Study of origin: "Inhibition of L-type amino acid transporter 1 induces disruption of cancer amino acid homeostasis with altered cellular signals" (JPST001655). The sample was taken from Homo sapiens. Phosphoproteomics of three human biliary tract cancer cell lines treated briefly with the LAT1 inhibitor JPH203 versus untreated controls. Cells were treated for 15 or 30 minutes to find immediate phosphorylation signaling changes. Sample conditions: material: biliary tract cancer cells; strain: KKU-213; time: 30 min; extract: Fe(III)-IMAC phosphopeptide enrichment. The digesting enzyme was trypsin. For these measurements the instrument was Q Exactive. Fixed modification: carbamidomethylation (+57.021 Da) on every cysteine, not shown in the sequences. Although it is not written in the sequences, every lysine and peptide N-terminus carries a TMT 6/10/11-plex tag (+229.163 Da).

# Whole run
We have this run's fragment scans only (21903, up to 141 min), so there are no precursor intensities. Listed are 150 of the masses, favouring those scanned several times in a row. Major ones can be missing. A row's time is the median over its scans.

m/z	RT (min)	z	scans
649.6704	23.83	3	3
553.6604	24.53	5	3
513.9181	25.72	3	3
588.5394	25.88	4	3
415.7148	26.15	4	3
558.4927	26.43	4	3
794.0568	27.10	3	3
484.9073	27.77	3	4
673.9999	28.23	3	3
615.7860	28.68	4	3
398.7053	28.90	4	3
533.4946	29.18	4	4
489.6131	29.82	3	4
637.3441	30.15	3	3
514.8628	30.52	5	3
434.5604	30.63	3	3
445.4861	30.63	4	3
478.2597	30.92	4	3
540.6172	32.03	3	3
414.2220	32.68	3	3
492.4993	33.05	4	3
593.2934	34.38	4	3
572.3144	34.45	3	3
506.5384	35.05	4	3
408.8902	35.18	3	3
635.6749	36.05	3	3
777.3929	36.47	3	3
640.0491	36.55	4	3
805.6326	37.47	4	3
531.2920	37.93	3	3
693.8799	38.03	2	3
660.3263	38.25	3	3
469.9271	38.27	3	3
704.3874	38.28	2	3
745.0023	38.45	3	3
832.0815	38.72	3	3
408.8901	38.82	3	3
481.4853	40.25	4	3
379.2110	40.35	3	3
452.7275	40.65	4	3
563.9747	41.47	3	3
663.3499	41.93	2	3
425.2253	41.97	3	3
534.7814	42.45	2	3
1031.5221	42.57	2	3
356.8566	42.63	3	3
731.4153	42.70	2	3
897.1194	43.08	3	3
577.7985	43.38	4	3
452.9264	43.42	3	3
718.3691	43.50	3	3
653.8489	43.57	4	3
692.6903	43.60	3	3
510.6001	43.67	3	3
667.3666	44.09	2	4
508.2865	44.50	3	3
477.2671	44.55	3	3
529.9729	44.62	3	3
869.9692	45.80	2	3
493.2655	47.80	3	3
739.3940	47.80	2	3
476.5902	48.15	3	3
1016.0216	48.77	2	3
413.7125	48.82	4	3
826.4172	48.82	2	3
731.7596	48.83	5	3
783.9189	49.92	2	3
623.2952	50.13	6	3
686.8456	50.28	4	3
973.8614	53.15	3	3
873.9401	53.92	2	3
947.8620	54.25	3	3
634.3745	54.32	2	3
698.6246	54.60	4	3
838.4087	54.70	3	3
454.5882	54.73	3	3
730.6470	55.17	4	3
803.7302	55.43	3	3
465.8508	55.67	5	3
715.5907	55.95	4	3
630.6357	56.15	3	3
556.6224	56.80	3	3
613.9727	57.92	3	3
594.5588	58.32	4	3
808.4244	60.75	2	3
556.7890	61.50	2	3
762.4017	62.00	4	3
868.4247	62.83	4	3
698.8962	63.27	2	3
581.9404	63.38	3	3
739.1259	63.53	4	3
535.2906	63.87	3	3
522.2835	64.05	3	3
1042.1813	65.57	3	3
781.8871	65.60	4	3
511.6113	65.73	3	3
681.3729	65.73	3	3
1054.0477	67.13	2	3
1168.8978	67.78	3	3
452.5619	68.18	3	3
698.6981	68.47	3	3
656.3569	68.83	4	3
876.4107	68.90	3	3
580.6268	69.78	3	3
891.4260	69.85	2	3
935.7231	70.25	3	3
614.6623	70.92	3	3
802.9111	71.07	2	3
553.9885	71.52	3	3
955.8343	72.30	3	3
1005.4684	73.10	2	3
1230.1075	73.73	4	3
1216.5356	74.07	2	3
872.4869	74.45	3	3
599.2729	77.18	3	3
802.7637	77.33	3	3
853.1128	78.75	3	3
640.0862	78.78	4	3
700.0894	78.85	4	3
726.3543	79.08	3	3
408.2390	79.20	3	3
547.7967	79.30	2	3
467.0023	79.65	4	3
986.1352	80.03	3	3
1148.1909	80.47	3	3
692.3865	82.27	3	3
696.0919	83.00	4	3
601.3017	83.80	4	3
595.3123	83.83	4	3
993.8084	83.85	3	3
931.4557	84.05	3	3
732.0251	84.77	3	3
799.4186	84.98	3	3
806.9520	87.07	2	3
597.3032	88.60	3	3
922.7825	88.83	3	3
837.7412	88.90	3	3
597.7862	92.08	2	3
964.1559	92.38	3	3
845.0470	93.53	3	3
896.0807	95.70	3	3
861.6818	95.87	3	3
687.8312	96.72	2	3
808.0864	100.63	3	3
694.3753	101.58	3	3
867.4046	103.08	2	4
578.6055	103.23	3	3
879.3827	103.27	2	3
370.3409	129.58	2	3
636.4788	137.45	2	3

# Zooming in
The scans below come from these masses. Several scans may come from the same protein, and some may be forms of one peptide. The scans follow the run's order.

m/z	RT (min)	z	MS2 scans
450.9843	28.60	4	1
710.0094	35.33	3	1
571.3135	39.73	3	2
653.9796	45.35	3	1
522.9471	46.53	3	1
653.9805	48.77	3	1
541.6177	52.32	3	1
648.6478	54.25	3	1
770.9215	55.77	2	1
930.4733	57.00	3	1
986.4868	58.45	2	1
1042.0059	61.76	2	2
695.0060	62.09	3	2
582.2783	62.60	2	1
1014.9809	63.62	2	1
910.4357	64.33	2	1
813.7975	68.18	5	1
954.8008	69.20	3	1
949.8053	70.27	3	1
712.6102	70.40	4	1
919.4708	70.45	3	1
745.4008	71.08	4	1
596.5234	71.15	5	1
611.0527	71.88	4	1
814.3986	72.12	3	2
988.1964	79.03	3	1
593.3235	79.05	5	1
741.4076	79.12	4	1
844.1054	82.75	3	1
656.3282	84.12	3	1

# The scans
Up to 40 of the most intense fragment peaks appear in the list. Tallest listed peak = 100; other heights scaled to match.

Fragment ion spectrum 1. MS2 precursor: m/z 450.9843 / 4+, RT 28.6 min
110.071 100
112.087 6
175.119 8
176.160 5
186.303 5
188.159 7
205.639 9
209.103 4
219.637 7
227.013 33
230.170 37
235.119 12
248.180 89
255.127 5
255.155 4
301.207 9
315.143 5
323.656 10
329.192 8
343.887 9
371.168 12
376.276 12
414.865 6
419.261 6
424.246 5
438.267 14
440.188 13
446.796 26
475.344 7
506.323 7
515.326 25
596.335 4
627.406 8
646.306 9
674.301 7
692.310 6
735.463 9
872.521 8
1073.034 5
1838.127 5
Likeliest peptide: not identified

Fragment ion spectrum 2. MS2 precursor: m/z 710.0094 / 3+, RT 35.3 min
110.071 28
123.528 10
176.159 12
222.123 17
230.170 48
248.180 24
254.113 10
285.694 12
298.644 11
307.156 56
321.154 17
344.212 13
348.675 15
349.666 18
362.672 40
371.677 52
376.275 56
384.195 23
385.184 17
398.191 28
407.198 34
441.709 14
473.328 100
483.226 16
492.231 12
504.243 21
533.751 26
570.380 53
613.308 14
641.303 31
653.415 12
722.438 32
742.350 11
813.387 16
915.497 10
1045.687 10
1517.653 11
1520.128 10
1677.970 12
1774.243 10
Likeliest peptide: NCHTAS(+79.97)TTTSSTPPK
Est. probability: 0.80
Next best: NCHTASTTTSST(+79.97)PPK - 0.10
Annotated peaks (best match): imm H = 110.071 | whole tag = 230.170 | y3++ = 285.694 | b3++ = 321.154 | b1 = 344.212 | b4-H2O++ = 362.672 | b4++ = 371.677 | y1 = 376.275 | b5-H2O++ = 398.191 | b5++ = 407.198 | b6-H3PO4++ = 441.709 | y2 = 473.328 | b7-H3PO4++ = 492.231 | b2 = 504.243 | y3 = 570.380 | a3 = 613.308 | b3 = 641.303 | y4-H2O = 653.415 | b4 = 742.350 | b5 = 813.387

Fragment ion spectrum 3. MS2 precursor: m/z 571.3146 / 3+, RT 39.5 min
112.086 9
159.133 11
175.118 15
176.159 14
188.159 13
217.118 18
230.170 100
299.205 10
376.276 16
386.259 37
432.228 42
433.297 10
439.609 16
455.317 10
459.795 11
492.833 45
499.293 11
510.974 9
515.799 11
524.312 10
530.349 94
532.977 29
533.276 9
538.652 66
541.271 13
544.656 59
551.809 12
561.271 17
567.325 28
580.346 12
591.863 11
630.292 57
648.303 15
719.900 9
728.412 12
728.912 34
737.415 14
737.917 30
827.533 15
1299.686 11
Likeliest peptide: SDES(+79.97)PKPGK
Est. probability: 0.99
Annotated peaks: whole tag = 230.170 | y1 = 376.276 | b2 = 432.228 | y2 = 433.297 | int(PK) = 455.317 | y5++ = 492.833 | y3 = 530.349 | a3 = 533.276 | parent-H3PO4+++ = 538.652 | b3 = 561.271 | y6-H2O++ = 567.325 | y7-H3PO4++ = 591.863 | b4-H3PO4 = 630.292

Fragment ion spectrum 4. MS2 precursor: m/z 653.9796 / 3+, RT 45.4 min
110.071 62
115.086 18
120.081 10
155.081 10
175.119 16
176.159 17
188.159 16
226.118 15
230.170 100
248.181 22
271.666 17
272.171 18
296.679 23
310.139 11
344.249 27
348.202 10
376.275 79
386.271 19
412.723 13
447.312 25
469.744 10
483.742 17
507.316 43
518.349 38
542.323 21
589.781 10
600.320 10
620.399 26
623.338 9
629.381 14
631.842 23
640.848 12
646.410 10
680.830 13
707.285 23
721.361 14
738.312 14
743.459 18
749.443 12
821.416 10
Likeliest peptide: RHS(+79.97)MENM(+15.99)ELMK
Est. probability: 0.90
Next best: RHS(+79.97)M(+15.99)ENMELMK - 0.10
Annotated peaks (best match): imm H = 110.071 | whole tag = 230.170 | b3-H3PO4++ = 296.679 | y1 = 376.275 | b1 = 386.271 | b6-H3PO4++ = 483.742 | y2 = 507.316 | y3 = 620.399 | y4 = 749.443

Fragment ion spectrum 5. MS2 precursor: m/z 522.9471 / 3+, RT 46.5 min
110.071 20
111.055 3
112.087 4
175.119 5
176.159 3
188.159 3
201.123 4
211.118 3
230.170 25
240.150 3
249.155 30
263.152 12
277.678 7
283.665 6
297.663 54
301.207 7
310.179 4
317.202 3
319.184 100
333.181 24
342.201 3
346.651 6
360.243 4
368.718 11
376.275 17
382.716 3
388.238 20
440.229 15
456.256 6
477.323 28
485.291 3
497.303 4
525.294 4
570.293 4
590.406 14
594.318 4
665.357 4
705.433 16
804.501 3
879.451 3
Likeliest peptide: ASHS(+79.97)AVDITK
Est. probability: 0.99
Annotated peaks: imm H = 110.071 | whole tag = 230.170 | b3++ = 263.152 | b4-H3PO4++ = 297.663 | b1 = 301.207 | b5-H3PO4++ = 333.181 | b4++ = 346.651 | a2 = 360.243 | y1 = 376.275 | b6-H3PO4++ = 382.716 | b2 = 388.238 | b7-H3PO4++ = 440.229 | y2 = 477.323 | a3 = 497.303 | b3 = 525.294 | y3 = 590.406 | b4-H3PO4 = 594.318 | b5-H3PO4 = 665.357 | y4 = 705.433 | y5 = 804.501 | b7-H3PO4 = 879.451

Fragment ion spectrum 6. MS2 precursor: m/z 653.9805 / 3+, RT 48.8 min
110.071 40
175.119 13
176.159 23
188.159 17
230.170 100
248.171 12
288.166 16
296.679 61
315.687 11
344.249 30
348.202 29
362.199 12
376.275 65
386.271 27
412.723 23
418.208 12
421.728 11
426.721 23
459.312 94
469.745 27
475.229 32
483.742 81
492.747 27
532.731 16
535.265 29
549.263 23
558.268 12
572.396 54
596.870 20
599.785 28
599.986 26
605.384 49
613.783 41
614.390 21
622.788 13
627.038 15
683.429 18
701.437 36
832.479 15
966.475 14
Likeliest peptide: RHS(+79.97)MENMELM(+15.99)K
Est. probability: 0.99
Annotated peaks: imm H = 110.071 | whole tag = 230.170 | b3-H3PO4++ = 296.679 | b4-H3PO4++ = 362.199 | y1 = 376.275 | b1 = 386.271 | b5-H3PO4++ = 426.721 | y2-CH4SO = 459.312 | b6-H3PO4++ = 483.742 | b6++ = 532.731 | b7-H3PO4++ = 549.263 | y3-CH4SO = 572.396 | b8-H3PO4++ = 613.783 | y4-CH4SO = 701.437 | y5-CH4SO = 832.479 | b6-H3PO4 = 966.475

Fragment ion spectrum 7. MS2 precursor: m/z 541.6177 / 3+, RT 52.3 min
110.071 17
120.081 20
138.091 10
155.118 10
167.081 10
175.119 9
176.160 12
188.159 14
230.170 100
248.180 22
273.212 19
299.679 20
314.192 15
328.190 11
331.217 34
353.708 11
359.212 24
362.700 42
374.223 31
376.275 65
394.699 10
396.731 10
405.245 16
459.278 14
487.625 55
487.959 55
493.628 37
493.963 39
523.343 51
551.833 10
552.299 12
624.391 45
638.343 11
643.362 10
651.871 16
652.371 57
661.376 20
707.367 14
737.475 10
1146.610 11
Likeliest peptide: EM(+15.99)RGS(+79.97)ITFK
Est. probability: 0.99
Annotated peaks: imm F = 120.081 | whole tag = 230.170 | a1 = 331.217 | b1 = 359.212 | y1 = 376.275 | b5-H3PO4++ = 394.699 | y2 = 523.343 | y3 = 624.391 | y4 = 737.475

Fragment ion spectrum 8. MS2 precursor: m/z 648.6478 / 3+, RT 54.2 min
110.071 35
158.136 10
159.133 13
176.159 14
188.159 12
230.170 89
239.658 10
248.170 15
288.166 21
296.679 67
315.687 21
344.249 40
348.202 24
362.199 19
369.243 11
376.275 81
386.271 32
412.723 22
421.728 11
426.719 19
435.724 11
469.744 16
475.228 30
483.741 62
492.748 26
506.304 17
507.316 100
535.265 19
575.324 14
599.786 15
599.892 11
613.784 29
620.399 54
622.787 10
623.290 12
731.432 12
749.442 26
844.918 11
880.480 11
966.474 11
Against scan 4, this peptide measures about 16.00 Da lighter. The peaks in common include that scan's b1, y1, y2, y3 and y4.
Likeliest peptide: RHS(+79.97)MENMELMK
Est. probability: 0.99
Annotated peaks: imm H = 110.071 | whole tag = 230.170 | b3-H3PO4++ = 296.679 | b4-H3PO4++ = 362.199 | y1 = 376.275 | b1 = 386.271 | b5-H3PO4++ = 426.719 | b6-H3PO4++ = 483.741 | b2-NH3 = 506.304 | y2 = 507.316 | b8-H3PO4++ = 613.784 | y3 = 620.399 | y4-H2O = 731.432 | y4 = 749.442 | y5 = 880.480 | b6-H3PO4 = 966.474

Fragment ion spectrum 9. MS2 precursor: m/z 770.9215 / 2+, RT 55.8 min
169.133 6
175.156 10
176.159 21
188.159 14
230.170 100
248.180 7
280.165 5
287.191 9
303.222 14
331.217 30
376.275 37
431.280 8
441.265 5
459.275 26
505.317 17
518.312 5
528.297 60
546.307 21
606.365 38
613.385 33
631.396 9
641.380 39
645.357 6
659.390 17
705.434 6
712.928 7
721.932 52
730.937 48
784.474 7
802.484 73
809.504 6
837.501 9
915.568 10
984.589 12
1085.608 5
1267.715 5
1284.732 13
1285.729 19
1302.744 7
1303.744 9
Likeliest peptide: TQS(+79.97)LPVTEK
Est. probability: 0.99
Annotated peaks: whole tag = 230.170 | a1 = 303.222 | b1 = 331.217 | y1 = 376.275 | a2 = 431.280 | b2-H2O = 441.265 | b2 = 459.275 | y2 = 505.317 | b3-H3PO4 = 528.297 | y3 = 606.365 | b4-H3PO4 = 641.380 | y4 = 705.434 | parent-H3PO4++ = 721.932 | y5-H2O = 784.474 | y5 = 802.484 | b6-H3PO4 = 837.501 | y6 = 915.568 | y7-H3PO4 = 984.589

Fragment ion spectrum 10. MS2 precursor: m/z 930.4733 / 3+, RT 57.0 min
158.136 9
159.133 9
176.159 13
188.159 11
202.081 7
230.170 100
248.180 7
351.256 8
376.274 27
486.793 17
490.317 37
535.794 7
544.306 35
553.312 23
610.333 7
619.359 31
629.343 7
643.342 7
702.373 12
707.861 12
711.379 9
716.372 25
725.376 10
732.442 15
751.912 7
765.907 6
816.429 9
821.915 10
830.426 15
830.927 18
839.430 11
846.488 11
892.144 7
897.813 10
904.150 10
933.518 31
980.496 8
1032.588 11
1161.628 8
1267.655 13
Likeliest peptide: KRCSDNT(+79.97)EVEVSNLENK
Est. probability: 0.60
Next best: KRCS(+79.97)DNTEVEVSNLENK - 0.35
Annotated peaks (best match): int(SN) = 202.081 | whole tag = 230.170 | y1 = 376.274 | b4-H2O++ = 486.793 | y2 = 490.317 | b5-H2O++ = 544.306 | b5++ = 553.312 | b6++ = 610.333 | y3 = 619.359 | b8-H3PO4++ = 716.372 | y4 = 732.442 | b9-H3PO4++ = 765.907 | b10-H3PO4++ = 830.426 | b10-H3PO4++ isotope = 830.927 | y5 = 846.488 | parent-H3PO4+++ = 897.813 | y6 = 933.518 | b13-H3PO4++ = 980.496 | y7 = 1032.588 | y8 = 1161.628

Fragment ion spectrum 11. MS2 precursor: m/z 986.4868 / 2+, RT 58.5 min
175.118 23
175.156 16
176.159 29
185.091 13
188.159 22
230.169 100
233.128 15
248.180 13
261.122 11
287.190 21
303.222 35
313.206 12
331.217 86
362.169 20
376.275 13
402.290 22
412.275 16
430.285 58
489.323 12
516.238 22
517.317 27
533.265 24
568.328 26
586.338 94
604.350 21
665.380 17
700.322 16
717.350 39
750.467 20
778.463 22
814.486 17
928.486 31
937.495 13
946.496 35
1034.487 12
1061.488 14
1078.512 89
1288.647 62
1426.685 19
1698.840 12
Likeliest peptide: TVSS(+79.97)PIPYTPSPSSSR
Est. probability: 0.95
Annotated peaks: y1 = 175.118 | int(PS) = 185.091 | whole tag = 230.169 | int(PY-CO) = 233.128 | int(PY) = 261.122 | a1 = 303.222 | b1 = 331.217 | int(PYT) = 362.169 | a2 = 402.290 | b2-H2O = 412.275 | b2 = 430.285 | a3 = 489.323 | y5-NH3 = 516.238 | b3 = 517.317 | y5 = 533.265 | b4-H3PO4 = 586.338 | y7-NH3 = 700.322 | y7 = 717.350 | parent-H3PO4++ = 937.495 | y10-NH3 = 1061.488 | y10 = 1078.512 | y12 = 1288.647

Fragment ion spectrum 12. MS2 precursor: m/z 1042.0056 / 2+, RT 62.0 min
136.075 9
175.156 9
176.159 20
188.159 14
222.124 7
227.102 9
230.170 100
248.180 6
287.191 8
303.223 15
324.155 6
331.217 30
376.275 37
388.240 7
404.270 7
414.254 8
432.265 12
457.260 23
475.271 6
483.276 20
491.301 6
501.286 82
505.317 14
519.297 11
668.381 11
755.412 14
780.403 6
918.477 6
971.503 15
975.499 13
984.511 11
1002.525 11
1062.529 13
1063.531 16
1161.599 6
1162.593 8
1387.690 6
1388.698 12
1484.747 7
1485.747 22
Likeliest peptide: TTS(+79.97)PPEVSGYSYEK
Est. probability: 0.98
Annotated peaks: imm Y = 136.075 | int(PE) = 227.102 | whole tag = 230.170 | a1 = 303.223 | int(PPE) = 324.155 | b1 = 331.217 | y1 = 376.275 | a2 = 404.270 | b2-H2O = 414.254 | b2 = 432.265 | b3-H3PO4 = 501.286 | y2 = 505.317 | y3 = 668.381 | y4 = 755.412 | y5 = 918.477 | y6 = 975.499 | y7 = 1062.529 | y7 isotope = 1063.531 | y8 = 1161.599 | y8 isotope = 1162.593 | y10 = 1387.690 | y11 = 1484.747

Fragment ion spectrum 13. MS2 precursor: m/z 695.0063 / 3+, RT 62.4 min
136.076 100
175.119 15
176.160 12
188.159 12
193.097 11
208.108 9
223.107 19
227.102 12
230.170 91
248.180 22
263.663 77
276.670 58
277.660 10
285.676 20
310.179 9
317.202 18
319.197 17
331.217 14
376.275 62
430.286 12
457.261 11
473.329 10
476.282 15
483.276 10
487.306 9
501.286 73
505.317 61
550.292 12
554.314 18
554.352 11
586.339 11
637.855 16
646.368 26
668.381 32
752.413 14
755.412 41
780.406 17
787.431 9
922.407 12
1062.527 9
Same neutral mass as scan 12, in a different charge state and at about the same time. The peaks in common include that scan's b1, y1, y2, y3, y4 and y7.
Likeliest peptide: TTS(+79.97)PPEVSGYSYEK
Est. probability: 0.85
Next best: TT(+79.97)SPPEVSGYSYEK - 0.15
Annotated peaks (best match): imm Y = 136.076 | int(PE) = 227.102 | whole tag = 230.170 | b1 = 331.217 | y1 = 376.275 | y2-H2O = 487.306 | b3-H3PO4 = 501.286 | y2 = 505.317 | y3 = 668.381 | y4 = 755.412 | b6 = 922.407 | y7 = 1062.527

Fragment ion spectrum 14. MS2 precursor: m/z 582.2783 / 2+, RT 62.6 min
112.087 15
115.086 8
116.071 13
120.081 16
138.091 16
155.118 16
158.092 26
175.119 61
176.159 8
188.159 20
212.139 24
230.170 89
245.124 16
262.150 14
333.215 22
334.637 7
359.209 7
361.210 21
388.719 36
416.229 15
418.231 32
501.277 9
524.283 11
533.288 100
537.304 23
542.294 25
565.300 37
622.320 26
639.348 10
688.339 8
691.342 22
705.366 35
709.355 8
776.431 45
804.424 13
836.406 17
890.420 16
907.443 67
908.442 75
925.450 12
Likeliest peptide: MGFGS(+79.97)ISR
Est. probability: 0.85
Next best: MGFGSIS(+79.97)R - 0.10
Annotated peaks (best match): imm R-NH3 = 112.087 | imm F = 120.081 | y1-NH3 = 158.092 | y1 = 175.119 | whole tag = 230.170 | y2-NH3 = 245.124 | y2 = 262.150 | a1 = 333.215 | b1 = 361.210 | b2 = 418.231 | y5-H3PO4 = 501.277 | parent-H3PO4++ = 533.288 | a3 = 537.304 | b3 = 565.300 | b4 = 622.320 | b5-H3PO4 = 691.342 | y7-H3PO4 = 705.366 | b6-H3PO4 = 804.424

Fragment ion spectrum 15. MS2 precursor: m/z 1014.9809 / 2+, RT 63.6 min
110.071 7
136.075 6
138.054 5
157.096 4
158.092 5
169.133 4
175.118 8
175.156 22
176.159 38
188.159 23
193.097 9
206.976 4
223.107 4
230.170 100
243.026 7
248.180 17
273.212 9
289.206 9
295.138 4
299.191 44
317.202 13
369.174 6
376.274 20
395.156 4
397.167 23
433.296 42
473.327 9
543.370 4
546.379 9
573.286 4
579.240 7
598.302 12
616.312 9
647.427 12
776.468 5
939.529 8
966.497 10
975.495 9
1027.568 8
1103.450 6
Likeliest peptide: S(+79.97)PSDSGYSYETIGK
Est. probability: 0.65
Next best: SPSDS(+79.97)GYSYETIGK - 0.25
Annotated peaks (best match): imm Y = 136.075 | whole tag = 230.170 | a1 = 369.174 | y1 = 376.274 | int(SGYS) = 395.156 | b1 = 397.167 | y2 = 433.296 | y3 = 546.379 | b4-H3PO4 = 598.302 | y4 = 647.427 | y5 = 776.468 | y6 = 939.529

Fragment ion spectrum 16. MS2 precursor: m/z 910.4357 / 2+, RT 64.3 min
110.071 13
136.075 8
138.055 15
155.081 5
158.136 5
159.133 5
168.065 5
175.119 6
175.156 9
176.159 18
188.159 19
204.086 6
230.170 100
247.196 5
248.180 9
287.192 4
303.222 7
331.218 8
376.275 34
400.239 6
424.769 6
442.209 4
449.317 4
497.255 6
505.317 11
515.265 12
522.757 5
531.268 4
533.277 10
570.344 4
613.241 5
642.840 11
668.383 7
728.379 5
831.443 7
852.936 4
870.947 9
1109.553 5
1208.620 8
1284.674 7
Likeliest peptide: TS(+79.97)DVGGYYYEK
Est. probability: 0.95
Annotated peaks: imm Y = 136.075 | whole tag = 230.170 | a1 = 303.222 | b1 = 331.218 | y1 = 376.275 | b2-H3PO4 = 400.239 | y2 = 505.317 | b3-H3PO4 = 515.265 | b3 = 613.241 | y3 = 668.383 | b6-H3PO4 = 728.379 | y4 = 831.443

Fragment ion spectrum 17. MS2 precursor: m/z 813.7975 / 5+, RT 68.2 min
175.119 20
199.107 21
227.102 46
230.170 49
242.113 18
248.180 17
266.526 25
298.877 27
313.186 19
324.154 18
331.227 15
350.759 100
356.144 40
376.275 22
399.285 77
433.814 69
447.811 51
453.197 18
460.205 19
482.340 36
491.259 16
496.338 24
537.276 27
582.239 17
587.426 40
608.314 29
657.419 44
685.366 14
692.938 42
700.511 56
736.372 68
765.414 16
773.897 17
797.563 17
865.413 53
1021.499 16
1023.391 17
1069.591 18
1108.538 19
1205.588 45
Likeliest peptide: KLPPPPPQAPPEEENES(+79.97)EPEEPSGVEGAAFQSR
Est. probability: 0.90
Annotated peaks: y1 = 175.119 | int(PE-CO) = 199.107 | int(PE) = 227.102 | whole tag = 230.170 | int(PSG) = 242.113 | int(PPE) = 324.154 | b2++ = 350.759 | int(PEE) = 356.144 | b3++ = 399.285 | b4++ = 447.811 | int(PPEE) = 453.197 | int(PPPQA) = 491.259 | b5++ = 496.338 | y4 = 537.276 | int(PPEEE) = 582.239 | b1 = 587.426 | y5 = 608.314 | b8++ = 657.419 | b9++ = 692.938 | b2 = 700.511 | y7 = 736.372 | b3 = 797.563 | y8 = 865.413 | y10 = 1021.499 | y11 = 1108.538 | y12 = 1205.588

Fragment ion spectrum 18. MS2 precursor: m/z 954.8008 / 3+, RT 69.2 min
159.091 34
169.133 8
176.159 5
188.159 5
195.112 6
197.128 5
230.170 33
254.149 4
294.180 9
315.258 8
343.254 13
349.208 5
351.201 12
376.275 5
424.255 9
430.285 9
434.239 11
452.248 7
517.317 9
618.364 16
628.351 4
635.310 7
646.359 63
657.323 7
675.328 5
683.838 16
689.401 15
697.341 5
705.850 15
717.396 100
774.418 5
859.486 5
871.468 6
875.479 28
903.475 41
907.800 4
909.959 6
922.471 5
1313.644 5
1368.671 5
Likeliest peptide: ISSEAWPPVGTPPSSESEPVRTS(+79.97)R
Est. probability: 0.30
Next best: ISSEAWPPVGTPPSSESEPVRT(+79.97)SR - 0.30; ISSEAWPPVGTPPS(+79.97)SESEPVRTSR - 0.10; ISSEAWPPVGTPPSSES(+79.97)EPVRTSR - 0.10
Annotated peaks (best match): imm W = 159.091 | int(PV-CO) = 169.133 | int(PP) = 195.112 | int(PV) = 197.128 | whole tag = 230.170 | int(PVG) = 254.149 | int(PPV) = 294.180 | a1 = 315.258 | b1 = 343.254 | y6-H3PO4++ = 349.208 | int(PPVG) = 351.201 | b2 = 430.285 | int(PPVGT) = 452.248 | b3 = 517.317 | a4 = 618.364 | b4-H2O = 628.351 | b4 = 646.359 | y12-H3PO4++ = 657.323 | a5 = 689.401 | y13-H3PO4++ = 705.850 | b5 = 717.396 | a6 = 875.479 | b6 = 903.475 | y12-H3PO4 = 1313.644

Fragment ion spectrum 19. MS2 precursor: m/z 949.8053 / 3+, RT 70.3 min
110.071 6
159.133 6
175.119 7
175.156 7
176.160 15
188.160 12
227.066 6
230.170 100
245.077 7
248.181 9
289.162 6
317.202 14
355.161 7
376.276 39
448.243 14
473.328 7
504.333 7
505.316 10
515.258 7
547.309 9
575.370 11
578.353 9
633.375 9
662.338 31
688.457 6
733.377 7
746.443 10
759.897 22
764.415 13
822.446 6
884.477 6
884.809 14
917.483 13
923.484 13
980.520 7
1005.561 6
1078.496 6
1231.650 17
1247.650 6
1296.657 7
Likeliest peptide: SMVDASEEKT(+79.97)PEQIMQEK
Est. probability: 0.95
Annotated peaks: whole tag = 230.170 | b1 = 317.202 | int(PEQ) = 355.161 | y1 = 376.276 | b2 = 448.243 | y2 = 505.316 | b3 = 547.309 | y3 = 633.375 | b4 = 662.338 | b5 = 733.377 | b10-H3PO4++ = 759.897 | y4 = 764.415 | y6 = 1005.561 | b8 = 1078.496 | y8 = 1231.650

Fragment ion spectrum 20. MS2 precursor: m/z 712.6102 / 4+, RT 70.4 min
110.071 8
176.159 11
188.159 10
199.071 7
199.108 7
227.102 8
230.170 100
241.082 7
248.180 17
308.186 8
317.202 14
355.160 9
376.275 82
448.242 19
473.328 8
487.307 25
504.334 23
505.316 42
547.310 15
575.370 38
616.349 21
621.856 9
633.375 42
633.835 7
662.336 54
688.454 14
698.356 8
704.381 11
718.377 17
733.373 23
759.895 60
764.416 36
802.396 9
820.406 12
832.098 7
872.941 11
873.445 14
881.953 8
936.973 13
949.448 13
Same neutral mass as scan 19, in a different charge state and at about the same time. Recurring here: scan 19's b2, b3, b4, b5, y1, y2, y3 and y4.
Likeliest peptide: SMVDASEEKT(+79.97)PEQIMQEK
Est. probability: 0.99
Annotated peaks: int(PE-CO) = 199.108 | int(PE) = 227.102 | whole tag = 230.170 | y3-H2O++ = 308.186 | b1 = 317.202 | int(PEQ) = 355.160 | y1 = 376.275 | b2 = 448.242 | y2-H2O = 487.307 | y2 = 505.316 | b3 = 547.310 | y3-NH3 = 616.349 | y3 = 633.375 | b4 = 662.336 | b9++ = 718.377 | b5 = 733.373 | b10-H3PO4++ = 759.895 | y4 = 764.416 | b6-H2O = 802.396 | b6 = 820.406 | b12-H3PO4++ = 872.941 | b12-H3PO4++ isotope = 873.445 | b13-H3PO4++ = 936.973 | b7 = 949.448

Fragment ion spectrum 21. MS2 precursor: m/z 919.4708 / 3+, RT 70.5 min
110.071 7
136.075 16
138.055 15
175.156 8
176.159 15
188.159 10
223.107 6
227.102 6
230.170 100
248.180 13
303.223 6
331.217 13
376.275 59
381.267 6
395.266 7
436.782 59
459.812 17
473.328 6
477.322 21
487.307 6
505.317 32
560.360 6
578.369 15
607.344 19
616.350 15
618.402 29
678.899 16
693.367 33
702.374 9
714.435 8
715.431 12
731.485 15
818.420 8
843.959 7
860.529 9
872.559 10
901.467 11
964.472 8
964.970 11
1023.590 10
Likeliest peptide: TTKT(+79.97)PEDGDYSYEIIEK
Est. probability: 0.98
Annotated peaks: imm Y = 136.075 | int(PE) = 227.102 | whole tag = 230.170 | a1 = 303.223 | b1 = 331.217 | y1 = 376.275 | b3++ = 395.266 | b4-H3PO4++ = 436.782 | y2-H2O = 487.307 | y2 = 505.317 | b7-H3PO4++ = 607.344 | y3 = 618.402 | b9-H3PO4++ = 693.367 | y4 = 731.485 | b11-H3PO4++ = 818.420 | y5 = 860.529 | b4-H3PO4 = 872.559 | b13-H3PO4++ = 964.472 | b13-H3PO4++ isotope = 964.970 | y6 = 1023.590

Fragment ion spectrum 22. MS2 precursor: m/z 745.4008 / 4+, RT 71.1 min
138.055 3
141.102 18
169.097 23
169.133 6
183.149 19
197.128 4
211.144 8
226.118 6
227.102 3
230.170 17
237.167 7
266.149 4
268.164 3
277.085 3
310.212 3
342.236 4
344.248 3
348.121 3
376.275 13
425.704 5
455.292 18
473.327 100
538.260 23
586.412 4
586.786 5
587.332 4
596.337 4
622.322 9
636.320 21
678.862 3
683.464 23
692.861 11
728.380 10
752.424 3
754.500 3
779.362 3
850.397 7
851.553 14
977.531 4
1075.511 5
Likeliest peptide: RS(+79.97)PEAPQPVIAM(+15.99)EEPAVPAPLPK
Est. probability: 0.99
Annotated peaks: int(AP-CO) = 141.102 | int(AP) = 169.097 | int(PV-CO) = 169.133 | int(PL-CO) = 183.149 | int(PV) = 197.128 | int(PL) = 211.144 | int(PQ) = 226.118 | int(PE) = 227.102 | whole tag = 230.170 | y2++ = 237.167 | int(PAP) = 266.149 | int(PAV) = 268.164 | int(M(+15.99)E) = 277.085 | int(PVI) = 310.212 | y4++ = 342.236 | int(AM(+15.99)E) = 348.121 | y1 = 376.275 | b5++ = 425.704 | b2-H3PO4 = 455.292 | y2 = 473.327 | b7++ = 538.260 | y3 = 586.412 | b8++ = 586.786 | b9-H3PO4++ = 587.332 | a3 = 622.322 | b9++ = 636.320 | y4 = 683.464 | b10++ = 692.861 | b11++ = 728.380 | b5-H3PO4 = 752.424 | y5 = 754.500 | b4 = 779.362 | b5 = 850.397 | y6 = 851.553 | b7-H3PO4 = 977.531 | b7 = 1075.511

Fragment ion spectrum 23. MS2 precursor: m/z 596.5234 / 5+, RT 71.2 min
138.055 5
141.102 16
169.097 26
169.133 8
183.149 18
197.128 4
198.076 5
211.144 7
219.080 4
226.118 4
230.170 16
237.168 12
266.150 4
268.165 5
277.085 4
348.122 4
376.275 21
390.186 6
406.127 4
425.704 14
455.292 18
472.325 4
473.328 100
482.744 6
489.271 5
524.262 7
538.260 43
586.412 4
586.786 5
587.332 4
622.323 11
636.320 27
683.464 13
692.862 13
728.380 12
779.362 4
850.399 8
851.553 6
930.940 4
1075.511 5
The same neutral mass as scan 22, in a different charge state and at about the same time. Recurring here: that scan's b10++, b11++, y1, y2, y2++, y3, y4 and y6.
Likeliest peptide: RS(+79.97)PEAPQPVIAM(+15.99)EEPAVPAPLPK
Est. probability: 0.99
Annotated peaks: int(AP-CO) = 141.102 | int(AP) = 169.097 | int(PV-CO) = 169.133 | int(PL-CO) = 183.149 | int(PV) = 197.128 | int(PL) = 211.144 | int(AM(+15.99)) = 219.080 | int(PQ) = 226.118 | whole tag = 230.170 | y2++ = 237.168 | int(PAP) = 266.150 | int(PAV) = 268.165 | int(M(+15.99)E) = 277.085 | int(AM(+15.99)E) = 348.122 | y1 = 376.275 | b4++ = 390.186 | int(M(+15.99)EE) = 406.127 | b5++ = 425.704 | b2-H3PO4 = 455.292 | y2 = 473.328 | b7-H3PO4++ = 489.271 | b7++ = 538.260 | y3 = 586.412 | b8++ = 586.786 | b9-H3PO4++ = 587.332 | a3 = 622.323 | b9++ = 636.320 | y4 = 683.464 | b10++ = 692.862 | b11++ = 728.380 | b4 = 779.362 | b5 = 850.399 | y6 = 851.553 | b14++ = 930.940 | b7 = 1075.511

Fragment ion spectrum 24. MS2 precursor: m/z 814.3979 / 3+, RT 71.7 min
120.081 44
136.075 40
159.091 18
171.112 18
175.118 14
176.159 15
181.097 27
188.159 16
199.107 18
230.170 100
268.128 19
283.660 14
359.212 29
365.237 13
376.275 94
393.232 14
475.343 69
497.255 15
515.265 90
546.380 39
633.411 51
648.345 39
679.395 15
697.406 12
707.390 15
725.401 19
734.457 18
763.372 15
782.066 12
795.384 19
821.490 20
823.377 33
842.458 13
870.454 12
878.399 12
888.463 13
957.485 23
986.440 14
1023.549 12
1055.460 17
Likeliest peptide: ESS(+79.97)PLYSPTFSDSTSAVK
Est. probability: 0.85
Next best: ES(+79.97)SPLYSPTFSDSTSAVK - 0.15
Annotated peaks (best match): imm F = 120.081 | imm Y = 136.075 | int(AV) = 171.112 | int(PT-H2O) = 181.097 | int(PT) = 199.107 | whole tag = 230.170 | b1 = 359.212 | y1 = 376.275 | y2 = 475.343 | b3-H3PO4 = 515.265 | y3 = 546.380 | y4 = 633.411 | b5-H3PO4 = 725.401 | y5 = 734.457 | a5 = 795.384 | y6 = 821.490 | b5 = 823.377 | b6-H3PO4 = 888.463 | b6 = 986.440 | y8 = 1023.549 | b7-H2O = 1055.460

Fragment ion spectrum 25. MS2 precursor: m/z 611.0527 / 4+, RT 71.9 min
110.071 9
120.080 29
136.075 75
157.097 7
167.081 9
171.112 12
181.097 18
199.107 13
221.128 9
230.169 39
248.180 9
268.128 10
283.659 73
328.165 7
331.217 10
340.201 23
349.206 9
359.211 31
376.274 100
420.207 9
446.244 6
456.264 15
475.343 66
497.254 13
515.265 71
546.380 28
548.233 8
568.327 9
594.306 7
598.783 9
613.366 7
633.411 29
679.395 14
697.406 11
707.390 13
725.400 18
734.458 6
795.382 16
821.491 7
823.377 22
Same neutral mass as scan 24, at another charge and at about the same time. Recurring here: that scan's b1, b5, y1, y2, y3, y4, y5 and y6.
Likeliest peptide: ESS(+79.97)PLYSPTFSDSTSAVK
Est. probability: 0.95
Annotated peaks: imm F = 120.080 | imm Y = 136.075 | int(AV) = 171.112 | int(PT-H2O) = 181.097 | int(PT) = 199.107 | whole tag = 230.169 | a1 = 331.217 | b1 = 359.211 | y1 = 376.274 | b2 = 446.244 | y2 = 475.343 | b3-H3PO4 = 515.265 | y3 = 546.380 | int(PTFSD) = 548.233 | y4 = 633.411 | b5-H3PO4 = 725.400 | y5 = 734.458 | a5 = 795.382 | y6 = 821.491 | b5 = 823.377

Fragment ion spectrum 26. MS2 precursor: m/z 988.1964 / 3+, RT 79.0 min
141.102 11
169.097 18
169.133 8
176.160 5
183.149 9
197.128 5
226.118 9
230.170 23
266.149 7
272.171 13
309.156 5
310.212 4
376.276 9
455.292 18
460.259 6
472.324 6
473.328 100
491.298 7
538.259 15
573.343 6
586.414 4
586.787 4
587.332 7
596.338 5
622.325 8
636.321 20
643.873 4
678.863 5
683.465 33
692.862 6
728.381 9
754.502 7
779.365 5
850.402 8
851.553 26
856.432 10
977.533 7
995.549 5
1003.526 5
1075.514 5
Relative to scan 22, this peptide measures about 16.01 Da lighter. The peaks in common include scan 22's b10++, b11++, y1, y2, y3, y4, y5 and y6.
Likeliest peptide: RS(+79.97)PEAPQPVIAMEEPAVPAPLPK
Est. probability: 0.99
Annotated peaks: int(AP-CO) = 141.102 | int(AP) = 169.097 | int(PV-CO) = 169.133 | int(PV) = 197.128 | int(PQ) = 226.118 | whole tag = 230.170 | int(PAP) = 266.149 | int(PVI) = 310.212 | y1 = 376.276 | b2-H3PO4 = 455.292 | y2 = 473.328 | b7++ = 538.259 | y3 = 586.414 | b8++ = 586.787 | b9-H3PO4++ = 587.332 | a3 = 622.325 | b9++ = 636.321 | b10-H3PO4++ = 643.873 | y4 = 683.465 | b10++ = 692.862 | b11++ = 728.381 | y5 = 754.502 | b4 = 779.365 | b5 = 850.402 | y6 = 851.553 | b7-H3PO4 = 977.533 | b7 = 1075.514

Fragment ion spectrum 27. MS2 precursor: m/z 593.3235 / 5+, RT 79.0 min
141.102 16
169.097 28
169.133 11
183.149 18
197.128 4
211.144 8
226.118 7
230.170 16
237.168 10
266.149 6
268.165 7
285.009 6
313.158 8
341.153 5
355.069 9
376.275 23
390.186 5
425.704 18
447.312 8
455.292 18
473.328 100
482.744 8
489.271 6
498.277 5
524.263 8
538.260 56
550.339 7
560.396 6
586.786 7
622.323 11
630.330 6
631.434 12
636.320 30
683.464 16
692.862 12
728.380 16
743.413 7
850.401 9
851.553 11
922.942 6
The same neutral mass as scan 26, in a different charge state and at about the same time. The peaks in common include that scan's b8++, b9++, b10++, b11++, y1, y2, y4 and y6.
Likeliest peptide: RS(+79.97)PEAPQPVIAMEEPAVPAPLPK
Est. probability: 0.99
Annotated peaks: int(AP-CO) = 141.102 | int(AP) = 169.097 | int(PV-CO) = 169.133 | int(PL-CO) = 183.149 | int(PV) = 197.128 | int(PL) = 211.144 | int(PQ) = 226.118 | whole tag = 230.170 | y2++ = 237.168 | int(PAP) = 266.149 | int(PAV) = 268.165 | y1 = 376.275 | b4++ = 390.186 | b5++ = 425.704 | b2-H3PO4 = 455.292 | y2 = 473.328 | b7-H3PO4++ = 489.271 | b7++ = 538.260 | b8++ = 586.786 | a3 = 622.323 | b9++ = 636.320 | y4 = 683.464 | b10++ = 692.862 | b11++ = 728.380 | b5 = 850.401 | y6 = 851.553 | b14++ = 922.942

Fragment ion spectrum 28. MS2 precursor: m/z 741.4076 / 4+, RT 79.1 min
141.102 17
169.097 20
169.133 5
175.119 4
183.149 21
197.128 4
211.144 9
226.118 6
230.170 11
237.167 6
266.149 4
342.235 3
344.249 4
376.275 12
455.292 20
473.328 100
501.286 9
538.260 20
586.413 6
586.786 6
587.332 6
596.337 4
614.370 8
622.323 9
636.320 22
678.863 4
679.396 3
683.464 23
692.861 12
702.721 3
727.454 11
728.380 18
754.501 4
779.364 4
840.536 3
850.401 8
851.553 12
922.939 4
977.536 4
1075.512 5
Same neutral mass as scan 27, at another charge and at about the same time. Shared peaks include that scan's b10++, b11++, b14++, y1, y2, y2++, y4 and y6.
Likeliest peptide: RS(+79.97)PEAPQPVIAMEEPAVPAPLPK
Est. probability: 0.90
Annotated peaks: int(AP-CO) = 141.102 | int(AP) = 169.097 | int(PV-CO) = 169.133 | int(PL-CO) = 183.149 | int(PV) = 197.128 | int(PL) = 211.144 | int(PQ) = 226.118 | whole tag = 230.170 | y2++ = 237.167 | int(PAP) = 266.149 | y4++ = 342.235 | y1 = 376.275 | b2-H3PO4 = 455.292 | y2 = 473.328 | b7++ = 538.260 | y3 = 586.413 | b8++ = 586.786 | b9-H3PO4++ = 587.332 | a3 = 622.323 | b9++ = 636.320 | b11-H3PO4++ = 679.396 | y4 = 683.464 | b10++ = 692.861 | b11++ = 728.380 | y5 = 754.501 | b4 = 779.364 | b5 = 850.401 | y6 = 851.553 | b14++ = 922.939 | b7-H3PO4 = 977.536 | b7 = 1075.512

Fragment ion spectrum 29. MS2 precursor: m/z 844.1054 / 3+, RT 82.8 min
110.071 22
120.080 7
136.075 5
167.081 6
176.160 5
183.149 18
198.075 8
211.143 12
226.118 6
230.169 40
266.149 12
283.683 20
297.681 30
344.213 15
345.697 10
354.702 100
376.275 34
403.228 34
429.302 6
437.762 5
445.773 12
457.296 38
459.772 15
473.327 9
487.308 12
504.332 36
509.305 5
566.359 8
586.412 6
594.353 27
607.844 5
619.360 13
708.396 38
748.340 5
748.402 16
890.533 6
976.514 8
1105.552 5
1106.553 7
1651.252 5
Likeliest peptide: NLHNPIVQS(+79.97)LEDLEDQK
Est. probability: 0.99
Annotated peaks: imm H = 110.071 | int(PI-CO) = 183.149 | int(PI) = 211.143 | whole tag = 230.169 | b3++ = 297.681 | b1 = 344.213 | b4-H2O++ = 345.697 | b4++ = 354.702 | y1 = 376.275 | b5++ = 403.228 | a2 = 429.302 | b2 = 457.296 | b6++ = 459.772 | y2-NH3 = 487.308 | y2 = 504.332 | b7++ = 509.305 | a3 = 566.359 | b3 = 594.353 | b9-H3PO4++ = 607.844 | y3 = 619.360 | b4 = 708.396 | y10-H2O++ = 748.340 | y4 = 748.402 | y6 = 976.514 | y7 = 1105.552 | y7 isotope = 1106.553

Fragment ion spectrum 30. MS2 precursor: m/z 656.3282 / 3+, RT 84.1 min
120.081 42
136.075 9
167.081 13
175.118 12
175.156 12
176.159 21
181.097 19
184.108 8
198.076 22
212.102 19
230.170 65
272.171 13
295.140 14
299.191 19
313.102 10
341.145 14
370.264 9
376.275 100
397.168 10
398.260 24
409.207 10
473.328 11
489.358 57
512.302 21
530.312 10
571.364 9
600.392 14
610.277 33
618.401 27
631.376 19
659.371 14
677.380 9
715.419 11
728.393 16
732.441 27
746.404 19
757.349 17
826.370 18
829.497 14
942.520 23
Likeliest peptide: S(+79.97)VNFSLT(+79.97)PNEIK
Est. probability: 0.95
Annotated peaks: imm F = 120.081 | int(PN-CO) = 184.108 | int(PN) = 212.102 | whole tag = 230.170 | int(PNE) = 341.145 | y1 = 376.275 | b1 = 397.168 | b2-H3PO4 = 398.260 | y2 = 489.358 | b3-H3PO4 = 512.302 | y3-H2O = 600.392 | b3 = 610.277 | y3 = 618.401 | b4-H3PO4 = 659.371 | y4-NH3 = 715.419 | y4 = 732.441 | b5-H3PO4 = 746.404 | b4 = 757.349 | b5-H2O = 826.370 | y5 = 829.497

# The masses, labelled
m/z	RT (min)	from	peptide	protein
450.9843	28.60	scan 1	unlabelled	-
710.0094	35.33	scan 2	NCHTAS(+79.97)TTTSSTPPK (site uncertain)	GPSM2
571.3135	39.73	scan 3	SDES(+79.97)PKPGK	ANLN
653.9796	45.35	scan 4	RHS(+79.97)MENM(+15.99)ELMK (site uncertain)	GPSM2
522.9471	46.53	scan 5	ASHS(+79.97)AVDITK	GPHN
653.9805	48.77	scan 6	RHS(+79.97)MENMELM(+15.99)K	GPSM2
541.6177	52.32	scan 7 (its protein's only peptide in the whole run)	EM(+15.99)RGS(+79.97)ITFK	CASK (rests on one peptide)
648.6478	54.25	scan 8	RHS(+79.97)MENMELMK	GPSM2
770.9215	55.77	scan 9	TQS(+79.97)LPVTEK	ANLN
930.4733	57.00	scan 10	KRCSDNT(+79.97)EVEVSNLENK (site uncertain)	ANLN
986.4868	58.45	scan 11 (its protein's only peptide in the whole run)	TVSS(+79.97)PIPYTPSPSSSR	CCDC6 (rests on one peptide)
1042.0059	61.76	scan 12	TTS(+79.97)PPEVSGYSYEK	MAP1B
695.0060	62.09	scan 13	TTS(+79.97)PPEVSGYSYEK (site uncertain)	MAP1B
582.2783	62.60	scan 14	MGFGS(+79.97)ISR (site uncertain)	KAZN
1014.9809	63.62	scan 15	S(+79.97)PSDSGYSYETIGK (site uncertain)	MAP1B
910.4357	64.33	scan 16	TS(+79.97)DVGGYYYEK	MAP1B
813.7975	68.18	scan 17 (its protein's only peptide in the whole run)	KLPPPPPQAPPEEENES(+79.97)EPEEPSGVEGAAFQSR	KDM1A (rests on one peptide)
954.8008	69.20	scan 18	ISSEAWPPVGTPPSSESEPVRTS(+79.97)R (only a guess)	HCLS1, if the peptide is right
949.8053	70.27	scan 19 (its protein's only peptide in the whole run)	SMVDASEEKT(+79.97)PEQIMQEK	CENPH (rests on one peptide)
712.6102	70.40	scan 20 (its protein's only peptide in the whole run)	SMVDASEEKT(+79.97)PEQIMQEK	CENPH (rests on one peptide)
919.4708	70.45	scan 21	TTKT(+79.97)PEDGDYSYEIIEK	MAP1B
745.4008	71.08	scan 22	RS(+79.97)PEAPQPVIAM(+15.99)EEPAVPAPLPK	HCLS1
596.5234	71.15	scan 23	RS(+79.97)PEAPQPVIAM(+15.99)EEPAVPAPLPK	HCLS1
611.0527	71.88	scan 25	ESS(+79.97)PLYSPTFSDSTSAVK	MAP1B
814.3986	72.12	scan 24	ESS(+79.97)PLYSPTFSDSTSAVK (site uncertain)	MAP1B
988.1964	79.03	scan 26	RS(+79.97)PEAPQPVIAMEEPAVPAPLPK	HCLS1
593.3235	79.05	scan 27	RS(+79.97)PEAPQPVIAMEEPAVPAPLPK	HCLS1
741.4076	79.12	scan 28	RS(+79.97)PEAPQPVIAMEEPAVPAPLPK	HCLS1
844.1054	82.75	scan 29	NLHNPIVQS(+79.97)LEDLEDQK	KAZN
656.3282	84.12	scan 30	S(+79.97)VNFSLT(+79.97)PNEIK	MAP1B

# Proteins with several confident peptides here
- Scans 2, 4, 6 and 8: 2 peptides of G-protein-signaling modulator 2 (GPSM2, P81274). These scans cover residues 406-416 and 515-529 of its 684 residues.
- Scans 3, 9 and 10: 3 peptides of Anillin (ANLN, Q9NQW6). These scans cover residues 69-85, 483-491 and 639-647 of its 1124 residues.
- Scans 12, 13, 15, 16, 21, 24, 25 and 30: 6 peptides of Microtubule-associated protein 1B (MAP1B, P46821). These scans cover residues 1276-1287, 1791-1808, 1898-1908, 1915-1945 and 1963-1976 of its 2468 residues.
- Scans 14 and 29: 2 peptides of Kazrin (KAZN, Q674X7). These scans cover residues 359-375 and 383-390 of its 775 residues.